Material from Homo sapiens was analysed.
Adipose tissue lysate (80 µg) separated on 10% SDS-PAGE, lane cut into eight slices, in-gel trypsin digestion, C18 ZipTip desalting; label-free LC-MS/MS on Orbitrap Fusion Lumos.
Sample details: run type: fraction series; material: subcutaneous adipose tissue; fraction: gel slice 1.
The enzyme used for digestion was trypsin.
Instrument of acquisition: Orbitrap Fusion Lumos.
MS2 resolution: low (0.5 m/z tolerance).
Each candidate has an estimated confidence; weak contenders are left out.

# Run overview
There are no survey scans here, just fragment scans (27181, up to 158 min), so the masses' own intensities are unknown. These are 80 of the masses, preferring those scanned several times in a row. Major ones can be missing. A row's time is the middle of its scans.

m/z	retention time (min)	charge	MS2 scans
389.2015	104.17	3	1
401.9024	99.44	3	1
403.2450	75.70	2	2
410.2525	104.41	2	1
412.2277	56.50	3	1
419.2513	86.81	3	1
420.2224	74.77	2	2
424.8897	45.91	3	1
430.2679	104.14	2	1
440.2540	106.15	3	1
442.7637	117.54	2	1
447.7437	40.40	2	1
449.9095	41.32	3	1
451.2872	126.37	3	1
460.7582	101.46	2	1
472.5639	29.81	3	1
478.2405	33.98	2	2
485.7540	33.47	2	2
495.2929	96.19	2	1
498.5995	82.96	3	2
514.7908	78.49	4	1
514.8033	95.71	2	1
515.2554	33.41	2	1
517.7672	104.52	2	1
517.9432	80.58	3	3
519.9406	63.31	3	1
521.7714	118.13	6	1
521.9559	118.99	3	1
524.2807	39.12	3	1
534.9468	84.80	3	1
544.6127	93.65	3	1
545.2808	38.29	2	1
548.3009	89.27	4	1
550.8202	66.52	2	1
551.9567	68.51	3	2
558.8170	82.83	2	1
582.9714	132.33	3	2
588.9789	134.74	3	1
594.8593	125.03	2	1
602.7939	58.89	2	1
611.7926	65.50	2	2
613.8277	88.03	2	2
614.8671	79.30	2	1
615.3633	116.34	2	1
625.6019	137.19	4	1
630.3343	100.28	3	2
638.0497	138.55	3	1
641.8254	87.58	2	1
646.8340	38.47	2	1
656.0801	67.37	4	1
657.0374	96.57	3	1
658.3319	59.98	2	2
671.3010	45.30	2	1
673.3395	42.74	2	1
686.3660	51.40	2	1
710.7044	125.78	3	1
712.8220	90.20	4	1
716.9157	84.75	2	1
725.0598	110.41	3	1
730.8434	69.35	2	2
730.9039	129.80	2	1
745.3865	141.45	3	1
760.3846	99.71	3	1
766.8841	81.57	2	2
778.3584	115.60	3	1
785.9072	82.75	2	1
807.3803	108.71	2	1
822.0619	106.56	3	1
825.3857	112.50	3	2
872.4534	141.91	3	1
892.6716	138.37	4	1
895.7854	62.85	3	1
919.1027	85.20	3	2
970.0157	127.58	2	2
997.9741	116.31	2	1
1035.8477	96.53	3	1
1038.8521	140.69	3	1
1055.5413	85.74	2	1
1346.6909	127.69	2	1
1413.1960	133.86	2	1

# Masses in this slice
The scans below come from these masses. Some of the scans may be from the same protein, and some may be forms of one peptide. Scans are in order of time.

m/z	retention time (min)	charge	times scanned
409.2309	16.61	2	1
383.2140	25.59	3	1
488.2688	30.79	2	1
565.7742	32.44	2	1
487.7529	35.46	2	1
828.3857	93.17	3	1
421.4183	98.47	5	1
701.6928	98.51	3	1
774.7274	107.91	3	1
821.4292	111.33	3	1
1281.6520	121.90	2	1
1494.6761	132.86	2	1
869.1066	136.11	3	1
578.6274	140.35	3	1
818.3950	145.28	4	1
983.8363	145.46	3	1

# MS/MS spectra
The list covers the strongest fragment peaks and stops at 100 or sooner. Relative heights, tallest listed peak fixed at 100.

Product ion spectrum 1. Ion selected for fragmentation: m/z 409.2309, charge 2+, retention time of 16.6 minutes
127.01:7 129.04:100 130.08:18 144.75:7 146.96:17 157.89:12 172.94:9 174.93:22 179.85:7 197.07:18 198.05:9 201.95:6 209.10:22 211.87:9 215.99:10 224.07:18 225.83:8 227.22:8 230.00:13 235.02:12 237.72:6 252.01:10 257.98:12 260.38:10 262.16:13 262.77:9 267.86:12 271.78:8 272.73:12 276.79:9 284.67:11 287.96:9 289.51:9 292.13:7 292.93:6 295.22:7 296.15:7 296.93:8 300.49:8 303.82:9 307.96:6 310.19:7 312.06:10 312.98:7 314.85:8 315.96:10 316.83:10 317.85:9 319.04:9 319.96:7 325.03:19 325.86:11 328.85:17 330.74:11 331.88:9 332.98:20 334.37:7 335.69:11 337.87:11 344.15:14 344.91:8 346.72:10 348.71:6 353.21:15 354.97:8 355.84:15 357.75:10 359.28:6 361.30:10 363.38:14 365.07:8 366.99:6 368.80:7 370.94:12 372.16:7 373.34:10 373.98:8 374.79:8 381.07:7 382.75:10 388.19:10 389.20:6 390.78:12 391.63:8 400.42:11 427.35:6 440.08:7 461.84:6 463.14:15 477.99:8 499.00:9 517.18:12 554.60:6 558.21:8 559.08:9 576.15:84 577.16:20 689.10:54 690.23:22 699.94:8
Proposed peptide: KLNEASR
Estimated probability: 0.70
Could also be: KLQDASR (prob. 0.30)
Annotation, taking the likeliest candidate: y1 = 174.93; b2-H2O = 224.07; y2 = 262.16; y3 = 332.98; y5-H2O = 558.21; y5 = 576.15; y5 M+1 = 577.16; y6 = 689.10; y6 M+1 = 690.23

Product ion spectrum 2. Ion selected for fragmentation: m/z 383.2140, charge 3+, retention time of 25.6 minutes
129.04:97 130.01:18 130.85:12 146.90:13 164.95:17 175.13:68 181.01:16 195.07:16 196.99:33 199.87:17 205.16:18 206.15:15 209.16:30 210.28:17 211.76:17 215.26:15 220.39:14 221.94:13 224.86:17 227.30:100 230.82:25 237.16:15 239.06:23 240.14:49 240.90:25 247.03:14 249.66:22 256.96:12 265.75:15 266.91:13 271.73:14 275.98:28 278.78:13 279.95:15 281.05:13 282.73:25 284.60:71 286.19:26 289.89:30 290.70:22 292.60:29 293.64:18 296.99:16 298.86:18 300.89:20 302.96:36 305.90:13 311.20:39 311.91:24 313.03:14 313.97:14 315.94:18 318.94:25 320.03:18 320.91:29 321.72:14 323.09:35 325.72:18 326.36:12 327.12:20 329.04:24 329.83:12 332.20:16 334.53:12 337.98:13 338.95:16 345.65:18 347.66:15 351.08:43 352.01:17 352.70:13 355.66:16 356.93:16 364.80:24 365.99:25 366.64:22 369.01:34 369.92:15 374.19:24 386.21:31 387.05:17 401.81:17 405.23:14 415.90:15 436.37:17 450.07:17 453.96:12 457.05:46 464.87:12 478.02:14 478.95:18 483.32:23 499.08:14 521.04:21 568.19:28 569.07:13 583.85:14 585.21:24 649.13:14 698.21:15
Proposed peptide: QKEIQAM[Oxidation]KR
Estimated probability: 0.95
Annotation: b2^2 = 129.04; y1 = 175.13; y2 = 302.96; b3 = 386.21

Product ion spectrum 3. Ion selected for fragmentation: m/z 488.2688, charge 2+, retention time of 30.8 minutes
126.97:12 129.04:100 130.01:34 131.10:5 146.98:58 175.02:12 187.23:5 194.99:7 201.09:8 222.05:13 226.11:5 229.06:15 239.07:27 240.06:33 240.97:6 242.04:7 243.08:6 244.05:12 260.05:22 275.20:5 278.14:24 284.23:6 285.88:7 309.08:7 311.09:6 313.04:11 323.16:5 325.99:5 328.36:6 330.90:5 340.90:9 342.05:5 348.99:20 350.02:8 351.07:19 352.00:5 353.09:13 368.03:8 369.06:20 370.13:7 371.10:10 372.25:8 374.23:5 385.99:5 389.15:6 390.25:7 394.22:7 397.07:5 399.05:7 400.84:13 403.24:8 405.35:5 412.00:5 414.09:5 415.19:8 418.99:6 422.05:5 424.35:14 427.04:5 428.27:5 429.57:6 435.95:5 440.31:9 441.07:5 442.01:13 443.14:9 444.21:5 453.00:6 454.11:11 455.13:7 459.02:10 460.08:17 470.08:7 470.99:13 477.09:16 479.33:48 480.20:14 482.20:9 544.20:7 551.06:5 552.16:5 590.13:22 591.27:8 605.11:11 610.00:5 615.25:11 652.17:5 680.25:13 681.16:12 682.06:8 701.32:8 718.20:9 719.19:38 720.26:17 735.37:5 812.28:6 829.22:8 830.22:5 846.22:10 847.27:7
Proposed peptide: QKEIQAMK
Estimated probability: 0.99
Annotation: y1-H2O = 129.04; y1 = 146.98; a2 = 229.06; b2-H2O or y4^2 = 239.07; b2-NH3 = 240.06; y2-H2O = 260.05; y2 = 278.14; y3 = 348.99; b3-H2O = 368.03; b3-NH3 = 369.06; b3 = 385.99; y4-NH3 = 460.08; y4 = 477.09; p-H2O^2 = 479.33; b4-NH3 = 482.20; y5 = 590.13; y5 M+1 = 591.27; b6-H2O = 680.25; y6 = 719.19; y6 M+1 = 720.26; b7-NH3 = 812.28

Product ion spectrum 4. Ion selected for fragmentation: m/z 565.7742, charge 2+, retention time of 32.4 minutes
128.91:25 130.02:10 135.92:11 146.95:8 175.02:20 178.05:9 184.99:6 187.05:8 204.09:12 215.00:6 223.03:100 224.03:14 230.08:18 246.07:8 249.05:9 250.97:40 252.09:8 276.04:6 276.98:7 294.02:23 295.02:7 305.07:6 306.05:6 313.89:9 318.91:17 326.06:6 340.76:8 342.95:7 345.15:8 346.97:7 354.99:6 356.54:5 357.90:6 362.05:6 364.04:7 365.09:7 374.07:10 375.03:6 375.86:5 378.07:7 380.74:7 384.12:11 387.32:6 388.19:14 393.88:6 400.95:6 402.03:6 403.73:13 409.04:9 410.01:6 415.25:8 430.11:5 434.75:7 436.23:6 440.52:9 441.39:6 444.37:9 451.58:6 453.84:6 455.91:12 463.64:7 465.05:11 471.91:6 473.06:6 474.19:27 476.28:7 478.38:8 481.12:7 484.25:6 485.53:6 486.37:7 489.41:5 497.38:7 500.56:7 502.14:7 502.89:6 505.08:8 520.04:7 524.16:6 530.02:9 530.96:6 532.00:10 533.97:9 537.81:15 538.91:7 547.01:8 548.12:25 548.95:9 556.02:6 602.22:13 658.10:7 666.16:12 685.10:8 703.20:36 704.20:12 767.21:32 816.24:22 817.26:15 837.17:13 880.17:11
Proposed peptide: SYITKEDM[Oxidation]K
Estimated probability: 0.99
Annotation: y1-H2O = 128.91; immonium Y = 135.92; y1 = 146.95; a2 = 223.03; b2 = 250.97; y2-H2O = 276.04; y2-NH3 = 276.98; y2 = 294.02; b3 = 364.04; y6^2 = 384.12; y3 = 409.04; b4 = 465.05; y4-H2O = 520.04; y5 = 666.16; y6 = 767.21; b7 = 837.17; y7 = 880.17

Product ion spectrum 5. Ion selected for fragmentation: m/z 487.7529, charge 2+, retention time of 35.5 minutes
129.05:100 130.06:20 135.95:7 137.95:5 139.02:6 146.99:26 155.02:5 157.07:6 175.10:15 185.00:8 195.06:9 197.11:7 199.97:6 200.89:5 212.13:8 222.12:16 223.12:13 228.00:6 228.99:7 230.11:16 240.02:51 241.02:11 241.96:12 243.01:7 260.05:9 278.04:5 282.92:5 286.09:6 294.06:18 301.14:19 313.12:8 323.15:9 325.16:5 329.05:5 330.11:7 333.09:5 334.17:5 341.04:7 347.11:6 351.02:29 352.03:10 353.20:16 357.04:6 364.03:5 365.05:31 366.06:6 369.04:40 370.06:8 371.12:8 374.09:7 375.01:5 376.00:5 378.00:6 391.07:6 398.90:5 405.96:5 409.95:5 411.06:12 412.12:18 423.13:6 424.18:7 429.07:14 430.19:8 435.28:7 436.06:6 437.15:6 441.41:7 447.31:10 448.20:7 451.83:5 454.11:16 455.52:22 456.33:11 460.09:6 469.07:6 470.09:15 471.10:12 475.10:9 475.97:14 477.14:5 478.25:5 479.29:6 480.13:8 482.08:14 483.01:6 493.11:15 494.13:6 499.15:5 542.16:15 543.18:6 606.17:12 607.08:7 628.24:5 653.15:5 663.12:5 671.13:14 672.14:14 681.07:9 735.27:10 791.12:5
Proposed peptide: [Gln->pyro-Glu]-QKEIQAM[Oxidation]K
Estimated probability: 0.99
Annotation: y1-H2O = 129.05; y1 = 146.99; b2 = 240.02; y2 = 294.06; a3 = 341.04; b3-H2O = 351.02; y3 = 365.05; y3 M+1 = 366.06; b3 = 369.04; b3 M+1 = 370.06; a4 = 454.11; b4 = 482.08; b4 M+1 = 483.01; y4 = 493.11; y4 M+1 = 494.13; y5 = 606.17; y6 = 735.27

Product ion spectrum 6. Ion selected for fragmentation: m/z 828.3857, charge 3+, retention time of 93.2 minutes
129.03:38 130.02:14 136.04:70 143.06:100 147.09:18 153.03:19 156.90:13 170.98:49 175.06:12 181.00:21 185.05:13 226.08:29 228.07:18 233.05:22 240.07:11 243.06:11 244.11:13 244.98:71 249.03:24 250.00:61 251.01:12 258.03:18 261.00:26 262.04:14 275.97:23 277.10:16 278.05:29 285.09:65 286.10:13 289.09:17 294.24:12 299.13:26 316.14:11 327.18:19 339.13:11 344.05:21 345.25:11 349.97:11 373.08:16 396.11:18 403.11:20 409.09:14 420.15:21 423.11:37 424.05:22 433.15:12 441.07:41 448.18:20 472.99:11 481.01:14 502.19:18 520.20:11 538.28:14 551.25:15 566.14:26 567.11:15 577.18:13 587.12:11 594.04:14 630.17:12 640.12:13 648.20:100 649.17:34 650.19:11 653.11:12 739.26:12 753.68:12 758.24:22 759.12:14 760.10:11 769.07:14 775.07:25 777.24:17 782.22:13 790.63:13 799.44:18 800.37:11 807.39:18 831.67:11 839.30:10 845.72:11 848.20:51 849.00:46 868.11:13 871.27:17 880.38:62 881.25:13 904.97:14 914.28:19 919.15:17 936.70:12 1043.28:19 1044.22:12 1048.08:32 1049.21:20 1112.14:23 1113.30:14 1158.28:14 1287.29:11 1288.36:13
Proposed peptide: GLNYYLPM[Oxidation]VEEDEHEPKFEK
Estimated probability: 0.99
Annotation: y1-H2O = 129.03; immonium Y = 136.04; a2 = 143.06; y1 = 147.09; b2-H2O = 153.03; b2 = 170.98; y2-H2O = 258.03; y2 = 275.97; b3 = 285.09; y3 = 423.11; b4 = 448.18; y4 = 551.25; y5 = 648.20; y5 M+1 = 649.17; y12^2 = 758.24; y6 = 777.24; y13^2 = 831.67; y14^2 = 880.38; y7 = 914.28; y8 = 1043.28; y8 M+1 = 1044.22; y9 = 1158.28

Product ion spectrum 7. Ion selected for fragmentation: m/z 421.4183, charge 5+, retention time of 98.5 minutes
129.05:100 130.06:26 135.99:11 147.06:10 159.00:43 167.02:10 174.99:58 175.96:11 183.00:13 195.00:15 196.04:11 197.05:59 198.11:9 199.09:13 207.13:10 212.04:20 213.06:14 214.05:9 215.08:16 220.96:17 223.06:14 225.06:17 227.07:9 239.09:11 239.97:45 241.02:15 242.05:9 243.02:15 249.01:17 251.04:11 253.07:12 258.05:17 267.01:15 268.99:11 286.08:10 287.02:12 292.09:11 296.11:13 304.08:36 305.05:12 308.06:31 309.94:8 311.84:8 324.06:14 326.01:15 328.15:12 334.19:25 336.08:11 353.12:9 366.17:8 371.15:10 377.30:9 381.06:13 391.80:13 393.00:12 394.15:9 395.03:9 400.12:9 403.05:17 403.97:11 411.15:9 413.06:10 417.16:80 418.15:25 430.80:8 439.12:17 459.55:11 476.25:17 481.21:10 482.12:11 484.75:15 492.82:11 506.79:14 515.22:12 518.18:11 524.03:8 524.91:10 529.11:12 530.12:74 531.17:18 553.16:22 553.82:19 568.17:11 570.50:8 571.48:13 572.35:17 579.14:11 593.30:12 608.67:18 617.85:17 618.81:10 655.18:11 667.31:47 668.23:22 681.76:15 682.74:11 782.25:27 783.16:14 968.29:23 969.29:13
Proposed peptide: EQLEQLKEHWDHLLER
Estimated probability: 0.99
Annotation: immonium W = 159.00; y1 = 174.99; b2-H2O = 239.97; b2 = 258.05; y2-H2O = 286.08; y2-NH3 = 287.02; y2 = 304.08; b3-H2O = 353.12; y3-NH3 = 400.12; y3 = 417.16; y3 M+1 = 418.15; b4-H2O = 482.12; y4 = 530.12; y4 M+1 = 531.17; y8^2 = 553.16; b9^2 = 568.17; y9^2 = 617.85; y5 = 667.31; y5 M+1 = 668.23; y10^2 = 681.76; y6 = 782.25; y6 M+1 = 783.16; y7 = 968.29; y7 M+1 = 969.29

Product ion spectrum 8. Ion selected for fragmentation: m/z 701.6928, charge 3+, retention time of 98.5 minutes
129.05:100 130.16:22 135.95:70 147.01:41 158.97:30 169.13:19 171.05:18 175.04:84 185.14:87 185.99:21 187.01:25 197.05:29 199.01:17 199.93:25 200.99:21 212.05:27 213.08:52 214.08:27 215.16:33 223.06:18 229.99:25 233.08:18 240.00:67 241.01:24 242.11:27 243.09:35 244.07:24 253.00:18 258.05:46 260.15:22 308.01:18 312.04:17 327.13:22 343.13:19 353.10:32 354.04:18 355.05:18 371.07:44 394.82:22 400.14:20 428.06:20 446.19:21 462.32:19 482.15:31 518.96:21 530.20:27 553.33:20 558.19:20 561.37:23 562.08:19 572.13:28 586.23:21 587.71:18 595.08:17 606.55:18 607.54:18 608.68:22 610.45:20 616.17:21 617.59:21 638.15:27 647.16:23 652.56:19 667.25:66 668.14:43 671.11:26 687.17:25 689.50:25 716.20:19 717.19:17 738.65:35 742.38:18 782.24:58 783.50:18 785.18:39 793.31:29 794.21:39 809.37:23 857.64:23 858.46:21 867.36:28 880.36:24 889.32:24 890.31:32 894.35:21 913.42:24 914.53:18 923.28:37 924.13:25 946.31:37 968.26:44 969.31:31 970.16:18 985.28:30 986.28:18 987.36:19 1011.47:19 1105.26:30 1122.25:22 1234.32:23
Same neutral mass as scan 7, at another charge and at about the same time. Recurring here: that scan's b2, y1, y4, y5, y6, y7, y8^2 and y9^2.
Proposed peptide: EQLEQLKEHWDHLLER
Estimated probability: 0.99
Annotation: immonium W = 158.97; y1 = 175.04; a2 = 229.99; b2-H2O = 240.00; b2 = 258.05; a3 = 343.13; b3-H2O = 353.10; b3 = 371.07; y3-NH3 = 400.14; b4-H2O = 482.15; y4 = 530.20; y8^2 = 553.33; y9^2 = 617.59; y5 = 667.25; y11^2 = 738.65; y6 = 782.24; y13^2 = 867.36; y14^2 = 923.28; y7 = 968.26; y7 M+1 = 969.31; y15^2 = 987.36

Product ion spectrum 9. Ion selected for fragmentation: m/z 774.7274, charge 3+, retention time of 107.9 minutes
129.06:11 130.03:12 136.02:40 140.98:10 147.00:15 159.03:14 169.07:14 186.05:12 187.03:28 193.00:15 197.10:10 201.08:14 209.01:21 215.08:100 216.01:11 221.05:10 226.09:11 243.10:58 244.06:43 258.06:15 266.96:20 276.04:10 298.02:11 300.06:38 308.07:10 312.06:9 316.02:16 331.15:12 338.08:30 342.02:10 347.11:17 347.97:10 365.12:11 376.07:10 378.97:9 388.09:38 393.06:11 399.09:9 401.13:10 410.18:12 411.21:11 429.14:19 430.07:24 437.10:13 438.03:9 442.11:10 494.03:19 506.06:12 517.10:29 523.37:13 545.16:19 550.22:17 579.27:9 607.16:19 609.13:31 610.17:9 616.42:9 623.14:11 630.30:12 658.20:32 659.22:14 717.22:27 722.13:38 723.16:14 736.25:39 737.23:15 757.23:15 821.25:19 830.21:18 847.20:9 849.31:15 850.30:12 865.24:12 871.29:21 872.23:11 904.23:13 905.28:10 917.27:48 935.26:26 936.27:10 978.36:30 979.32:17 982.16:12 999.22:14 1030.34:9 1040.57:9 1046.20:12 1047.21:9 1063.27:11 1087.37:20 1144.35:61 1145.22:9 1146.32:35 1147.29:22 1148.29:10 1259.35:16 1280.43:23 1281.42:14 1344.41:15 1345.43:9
Proposed peptide: LEGELVAHEPAIQNVLDM[Oxidation]AEK
Estimated probability: 0.99
Annotation: y1 = 147.00; a2 = 215.08; b2 = 243.10; y2-H2O = 258.06; y2 = 276.04; b3 = 300.06; y3 = 347.11; b4 = 429.14; y4 = 494.03; y5 = 609.13; y5 M+1 = 610.17; b6-H2O = 623.14; b12^2 = 630.30; y6 = 722.13; y6 M+1 = 723.16; y7 = 821.25; b8 = 849.31; y8 = 935.26; y8 M+1 = 936.27; b9 = 978.36; b9 M+1 = 979.32; y19^2 = 1040.57; y9 = 1063.27; b11 = 1146.32; b11 M+1 = 1147.29

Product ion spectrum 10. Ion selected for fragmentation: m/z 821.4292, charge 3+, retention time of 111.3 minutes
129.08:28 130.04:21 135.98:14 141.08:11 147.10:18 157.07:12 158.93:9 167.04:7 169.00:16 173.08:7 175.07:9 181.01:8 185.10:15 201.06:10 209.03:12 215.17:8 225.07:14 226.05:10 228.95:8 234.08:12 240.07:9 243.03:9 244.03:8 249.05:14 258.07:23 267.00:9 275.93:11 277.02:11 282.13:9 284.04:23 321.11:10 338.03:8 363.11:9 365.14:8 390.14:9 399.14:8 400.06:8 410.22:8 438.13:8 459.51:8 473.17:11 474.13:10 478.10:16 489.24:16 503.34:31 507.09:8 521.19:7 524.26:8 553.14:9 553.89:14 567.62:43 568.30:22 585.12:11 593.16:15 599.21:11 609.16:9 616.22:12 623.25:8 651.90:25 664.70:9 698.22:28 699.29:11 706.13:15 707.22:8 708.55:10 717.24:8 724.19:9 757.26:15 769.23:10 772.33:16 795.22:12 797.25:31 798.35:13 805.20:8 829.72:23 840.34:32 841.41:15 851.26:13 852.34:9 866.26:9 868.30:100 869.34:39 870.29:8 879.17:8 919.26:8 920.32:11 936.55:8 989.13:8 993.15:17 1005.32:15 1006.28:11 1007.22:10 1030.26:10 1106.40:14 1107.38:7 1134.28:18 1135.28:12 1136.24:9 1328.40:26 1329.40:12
Proposed peptide: RLEGELVAHEPAIQNVLDMAEK
Estimated probability: 0.99
Annotation: y1 = 147.10; y2 = 275.93; b4-H2O = 438.13; y4 = 478.10; b9^2 = 503.34; y9^2 = 524.26; b10^2 = 567.62; b5 = 585.12; y5 = 593.16; y11^2 or b11^2 = 616.22; b12^2 = 651.90; y12^2 = 664.70; b6 = 698.22; b6 M+1 = 699.29; y6 = 706.13; y6 M+1 = 707.22; b13^2 = 708.55; b14^2 = 772.33; b7 = 797.25; b7 M+1 = 798.35; y7 = 805.20; a8 = 840.34; b8-NH3 = 851.26; b8-NH3 M+1 = 852.34; b8 = 868.30; b8 M+1 = 869.34; b16^2 = 879.17; y8 = 919.26; b18^2 = 993.15; b9 = 1005.32; b9 M+1 = 1006.28; b10 = 1134.28; b10 M+1 = 1135.28; y12 = 1328.40; y12 M+1 = 1329.40

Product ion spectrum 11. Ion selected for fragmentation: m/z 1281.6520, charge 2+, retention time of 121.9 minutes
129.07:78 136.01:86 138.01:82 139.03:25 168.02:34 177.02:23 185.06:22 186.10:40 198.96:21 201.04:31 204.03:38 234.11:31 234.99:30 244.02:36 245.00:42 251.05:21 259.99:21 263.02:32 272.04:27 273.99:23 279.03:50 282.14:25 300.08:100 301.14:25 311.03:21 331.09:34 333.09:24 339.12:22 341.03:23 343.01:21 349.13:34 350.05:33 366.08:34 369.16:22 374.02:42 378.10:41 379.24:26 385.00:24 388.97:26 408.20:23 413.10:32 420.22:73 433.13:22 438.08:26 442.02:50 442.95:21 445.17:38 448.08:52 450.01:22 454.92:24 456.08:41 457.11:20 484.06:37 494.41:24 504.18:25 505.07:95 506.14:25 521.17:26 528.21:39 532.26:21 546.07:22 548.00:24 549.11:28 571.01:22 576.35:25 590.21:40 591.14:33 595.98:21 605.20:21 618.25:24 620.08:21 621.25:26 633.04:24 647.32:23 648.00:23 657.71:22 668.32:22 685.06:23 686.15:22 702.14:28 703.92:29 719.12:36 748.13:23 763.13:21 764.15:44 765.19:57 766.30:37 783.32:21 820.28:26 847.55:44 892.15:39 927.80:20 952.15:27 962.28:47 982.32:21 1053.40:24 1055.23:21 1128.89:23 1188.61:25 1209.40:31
Proposed peptide: KGYVSLEDYTAFLIDKESENIK
Estimated probability: 0.99
Annotation: immonium Y = 136.01; b2-H2O = 168.02; b2 = 186.10; y2 = 259.99; b3-H2O = 331.09; b3 = 349.13; y3 = 374.02; b4 = 448.08; y5 = 590.21; y11^2 = 668.32; y6-NH3 = 702.14; y12^2 = 703.92; y6 = 719.12; b8 = 892.15; y8 = 962.28; b9 = 1055.23; y10 = 1188.61

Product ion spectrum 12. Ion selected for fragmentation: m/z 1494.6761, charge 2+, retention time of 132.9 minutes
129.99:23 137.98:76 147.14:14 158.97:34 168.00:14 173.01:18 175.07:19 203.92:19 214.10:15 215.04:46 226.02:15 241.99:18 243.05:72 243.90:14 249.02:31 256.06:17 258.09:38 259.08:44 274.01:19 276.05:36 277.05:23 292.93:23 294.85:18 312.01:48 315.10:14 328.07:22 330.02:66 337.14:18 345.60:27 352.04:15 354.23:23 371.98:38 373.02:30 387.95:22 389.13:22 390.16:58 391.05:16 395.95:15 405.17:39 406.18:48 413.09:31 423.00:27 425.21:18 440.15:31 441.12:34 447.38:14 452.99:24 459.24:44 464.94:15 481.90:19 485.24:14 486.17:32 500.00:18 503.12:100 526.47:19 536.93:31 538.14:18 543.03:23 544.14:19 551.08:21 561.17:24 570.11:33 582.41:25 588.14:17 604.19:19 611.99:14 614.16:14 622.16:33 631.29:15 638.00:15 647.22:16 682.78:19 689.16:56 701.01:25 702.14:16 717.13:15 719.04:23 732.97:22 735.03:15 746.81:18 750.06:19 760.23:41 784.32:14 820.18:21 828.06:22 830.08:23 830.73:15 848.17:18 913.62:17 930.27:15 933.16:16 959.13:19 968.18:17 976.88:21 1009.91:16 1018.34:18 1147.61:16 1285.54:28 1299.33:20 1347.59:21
Proposed peptide: LEESLEYLQFM[Oxidation]QNAEEEEAWINEK
Estimated probability: 0.99
Annotation: y1-NH3 = 129.99; y1 = 147.14; immonium W = 158.97; a2 = 215.04; b2 = 243.05; y2 = 276.05; b3 = 371.98; y3 = 390.16; y3 M+1 = 391.05; b4-H2O = 441.12; b4 = 459.24; y4-H2O = 485.24; y4 = 503.12; y5 = 689.16; y6 = 760.23; y8 = 1018.34; y11 = 1347.59

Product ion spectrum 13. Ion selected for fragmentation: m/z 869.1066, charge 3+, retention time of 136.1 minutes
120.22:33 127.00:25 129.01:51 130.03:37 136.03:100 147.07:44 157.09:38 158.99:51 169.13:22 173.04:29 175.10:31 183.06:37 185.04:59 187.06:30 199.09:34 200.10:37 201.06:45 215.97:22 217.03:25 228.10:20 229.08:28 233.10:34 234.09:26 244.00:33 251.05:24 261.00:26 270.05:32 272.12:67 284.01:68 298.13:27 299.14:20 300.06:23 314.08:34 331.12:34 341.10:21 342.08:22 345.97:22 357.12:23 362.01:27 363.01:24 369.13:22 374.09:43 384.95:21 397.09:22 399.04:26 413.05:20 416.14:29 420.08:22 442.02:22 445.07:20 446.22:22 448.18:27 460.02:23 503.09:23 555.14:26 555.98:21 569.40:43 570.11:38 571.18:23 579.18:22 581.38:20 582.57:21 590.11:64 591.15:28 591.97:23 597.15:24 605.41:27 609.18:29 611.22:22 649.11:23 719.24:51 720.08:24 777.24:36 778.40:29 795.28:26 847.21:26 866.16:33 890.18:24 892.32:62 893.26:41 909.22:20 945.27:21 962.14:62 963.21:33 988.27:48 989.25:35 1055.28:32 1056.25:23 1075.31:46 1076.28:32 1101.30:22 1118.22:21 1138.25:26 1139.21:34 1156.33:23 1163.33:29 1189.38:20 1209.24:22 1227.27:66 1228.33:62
Relative to scan 11, the neutral mass is about 43.01 Da heavier. Shared peaks include that scan's b4, b8, b9, y3, y5 and y6.
Proposed peptide: KGYVSLEDYTAFLIDK[Carbamyl]ESENIK
Estimated probability: 0.80
Annotation: y1-H2O = 129.01; immonium Y = 136.03; y1 = 147.07; b3^2 = 175.10; y3-NH3 = 357.12; y3 = 374.09; b4 = 448.18; y4 or y8^2 = 503.09; y5 = 590.11; y5 M+1 = 591.15; y6 = 719.24; y6 M+1 = 720.08; b7 = 777.24; b8 = 892.32; b8 M+1 = 893.26; b9 = 1055.28; b9 M+1 = 1056.25; b10 = 1156.33

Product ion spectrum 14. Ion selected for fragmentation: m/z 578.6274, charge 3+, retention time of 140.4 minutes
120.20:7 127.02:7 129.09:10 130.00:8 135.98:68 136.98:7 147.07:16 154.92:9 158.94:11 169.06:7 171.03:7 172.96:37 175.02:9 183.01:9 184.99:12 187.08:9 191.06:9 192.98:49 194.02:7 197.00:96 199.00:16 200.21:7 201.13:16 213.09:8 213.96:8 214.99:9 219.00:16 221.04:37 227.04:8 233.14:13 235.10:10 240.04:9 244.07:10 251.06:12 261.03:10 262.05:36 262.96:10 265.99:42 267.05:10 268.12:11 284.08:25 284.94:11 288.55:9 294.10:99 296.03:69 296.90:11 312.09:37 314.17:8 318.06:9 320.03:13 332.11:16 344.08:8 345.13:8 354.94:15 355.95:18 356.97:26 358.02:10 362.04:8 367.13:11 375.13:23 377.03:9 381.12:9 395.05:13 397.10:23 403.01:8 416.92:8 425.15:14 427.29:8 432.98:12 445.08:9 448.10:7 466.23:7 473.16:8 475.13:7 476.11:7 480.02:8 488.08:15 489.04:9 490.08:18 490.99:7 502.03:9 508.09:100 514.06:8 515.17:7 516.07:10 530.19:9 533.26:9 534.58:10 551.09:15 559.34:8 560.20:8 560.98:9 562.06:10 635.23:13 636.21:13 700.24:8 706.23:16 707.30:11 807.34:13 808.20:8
Proposed peptide: GYVSLEDYTAFLIDK
Estimated probability: 0.99
Annotation: immonium Y = 135.98; y1 = 147.07; a2 = 192.98; b2 = 221.04; y2-H2O = 244.07; y2 = 262.05; b3 = 320.03; y3 = 375.13; y5 = 635.23; y7 = 807.34; y7 M+1 = 808.20

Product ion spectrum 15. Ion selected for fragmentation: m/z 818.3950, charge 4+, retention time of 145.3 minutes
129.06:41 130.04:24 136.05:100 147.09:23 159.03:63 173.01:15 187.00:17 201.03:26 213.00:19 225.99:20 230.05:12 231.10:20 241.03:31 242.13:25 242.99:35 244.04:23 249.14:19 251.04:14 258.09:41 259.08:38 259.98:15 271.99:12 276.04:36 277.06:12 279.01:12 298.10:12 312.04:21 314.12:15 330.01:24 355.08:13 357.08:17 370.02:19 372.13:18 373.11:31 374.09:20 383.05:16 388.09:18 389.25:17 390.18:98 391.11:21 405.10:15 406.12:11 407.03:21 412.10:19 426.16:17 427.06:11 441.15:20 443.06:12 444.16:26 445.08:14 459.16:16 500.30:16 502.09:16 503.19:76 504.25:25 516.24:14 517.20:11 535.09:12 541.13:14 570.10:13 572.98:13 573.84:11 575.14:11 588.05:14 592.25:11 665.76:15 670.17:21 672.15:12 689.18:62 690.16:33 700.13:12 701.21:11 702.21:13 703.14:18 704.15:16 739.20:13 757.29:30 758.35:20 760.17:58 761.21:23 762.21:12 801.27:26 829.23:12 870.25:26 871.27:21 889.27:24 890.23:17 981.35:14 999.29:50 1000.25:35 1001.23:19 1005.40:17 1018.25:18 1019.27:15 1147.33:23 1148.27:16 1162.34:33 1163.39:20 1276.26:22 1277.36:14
Compared with scan 12, the neutral mass is about 282.21 Da heavier. Recurring here: scan 12's y1, y2, y3, y4, y5, y6 and y8.
Proposed peptide: GLKLEESLEYLQFMQNAEEEEAWINEK
Estimated probability: 0.99
Annotation: y1-H2O = 129.06; immonium Y = 136.05; y1 = 147.09; immonium W = 159.03; y2 = 276.04; y3 = 390.18; y3 M+1 = 391.11; b4 = 412.10; b9^2 = 500.30; y4 = 503.19; y4 M+1 = 504.25; b5 = 541.13; b6 = 670.17; y5-NH3 = 672.15; y5 = 689.18; y5 M+1 = 690.16; b12^2 = 702.21; b7-H2O = 739.20; b7 = 757.29; y6 = 760.17; y6 M+1 = 761.21; b8 = 870.25; y7 = 889.27; y7 M+1 = 890.23; b9-H2O = 981.35; b9 = 999.29; b9 M+1 = 1000.25; y8 = 1018.25; y9 = 1147.33; y9 M+1 = 1148.27; b10 = 1162.34; b10 M+1 = 1163.39; y10 = 1276.26; y10 M+1 = 1277.36

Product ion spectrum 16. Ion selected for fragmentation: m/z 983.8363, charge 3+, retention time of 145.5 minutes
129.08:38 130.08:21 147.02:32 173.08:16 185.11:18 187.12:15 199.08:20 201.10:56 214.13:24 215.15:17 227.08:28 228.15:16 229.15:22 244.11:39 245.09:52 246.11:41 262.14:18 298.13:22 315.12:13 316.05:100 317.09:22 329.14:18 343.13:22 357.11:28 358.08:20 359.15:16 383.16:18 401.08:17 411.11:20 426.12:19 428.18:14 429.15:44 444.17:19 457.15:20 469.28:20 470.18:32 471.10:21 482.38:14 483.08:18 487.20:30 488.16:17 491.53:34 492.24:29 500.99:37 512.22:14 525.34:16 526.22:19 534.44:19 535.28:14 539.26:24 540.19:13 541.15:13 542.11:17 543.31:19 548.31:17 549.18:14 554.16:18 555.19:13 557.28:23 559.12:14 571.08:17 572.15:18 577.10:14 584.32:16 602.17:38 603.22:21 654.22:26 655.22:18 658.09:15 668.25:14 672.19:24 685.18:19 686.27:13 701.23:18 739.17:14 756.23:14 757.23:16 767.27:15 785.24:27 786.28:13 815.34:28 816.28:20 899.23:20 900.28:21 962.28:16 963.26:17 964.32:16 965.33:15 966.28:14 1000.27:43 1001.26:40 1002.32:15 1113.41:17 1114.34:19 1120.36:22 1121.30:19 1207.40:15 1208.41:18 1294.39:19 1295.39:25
Proposed peptide: EDALKDLNTLAEDLLSSGTFN[Deamidated]VDQIVK
Estimated probability: 0.50
Could also be: EDALKDLN[Deamidated]TLAEDLLSSGTFNVDQIVK (prob. 0.40)
Annotation, taking the likeliest candidate: y1-H2O = 129.08; y1 = 147.02; y4^2 = 244.11; b2 = 245.09; b3 = 316.05; b4-H2O = 411.11; b4 = 429.15; y4-NH3 = 470.18; y4 = 487.20; b9^2 = 500.99; b5-H2O = 539.26; b5 or b10^2 = 557.28; y5 = 602.17; b6-H2O = 654.22; b6 = 672.19; y6 = 701.23; b7-H2O = 767.27; b7 = 785.24; b7 M+1 = 786.28; b8 = 899.23; y8 = 963.26; b9 = 1000.27; b10 = 1113.41; y11 = 1208.41

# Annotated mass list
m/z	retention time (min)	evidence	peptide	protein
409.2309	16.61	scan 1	KLNEASR (uncertain)	SPTA1, if the peptide is right
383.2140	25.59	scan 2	QKEIQAM[Oxidation]KR	SPTA1
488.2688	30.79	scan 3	QKEIQAMK	SPTA1
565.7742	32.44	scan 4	SYITKEDM[Oxidation]K	SPTA1
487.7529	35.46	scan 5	[Gln->pyro-Glu]-QKEIQAM[Oxidation]K	SPTA1
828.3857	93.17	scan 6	GLNYYLPM[Oxidation]VEEDEHEPKFEK	SPTA1
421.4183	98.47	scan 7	EQLEQLKEHWDHLLER	SPTA1
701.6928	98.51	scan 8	EQLEQLKEHWDHLLER	SPTA1
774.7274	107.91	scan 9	LEGELVAHEPAIQNVLDM[Oxidation]AEK	SPTA1
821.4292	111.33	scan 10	RLEGELVAHEPAIQNVLDMAEK	SPTA1
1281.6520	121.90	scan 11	KGYVSLEDYTAFLIDKESENIK	SPTA1
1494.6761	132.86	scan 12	LEESLEYLQFM[Oxidation]QNAEEEEAWINEK	SPTA1
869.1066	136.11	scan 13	KGYVSLEDYTAFLIDK[Carbamyl]ESENIK (uncertain)	SPTA1, if the peptide is right
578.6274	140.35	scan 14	GYVSLEDYTAFLIDK	SPTA1
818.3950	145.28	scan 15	GLKLEESLEYLQFMQNAEEEEAWINEK	SPTA1
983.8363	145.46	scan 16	EDALKDLNTLAEDLLSSGTFN[Deamidated]VDQIVK (site uncertain)	SPTA1

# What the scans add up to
- Scans 2, 3, 4, 5, 6, 7, 8, 9, 10, 11, 12, 14, 15 and 16: 12 peptides of Spectrin alpha chain, erythrocytic 1 (SPTA1, P02549). These scans cover residues 1580-1595, 1660-1686, 1757-1778, 1812-1838, 2203-2211, 2302-2321, 2331-2352 and 2369-2377 of its 2419 residues. Scans 1 and 13 may belong here too.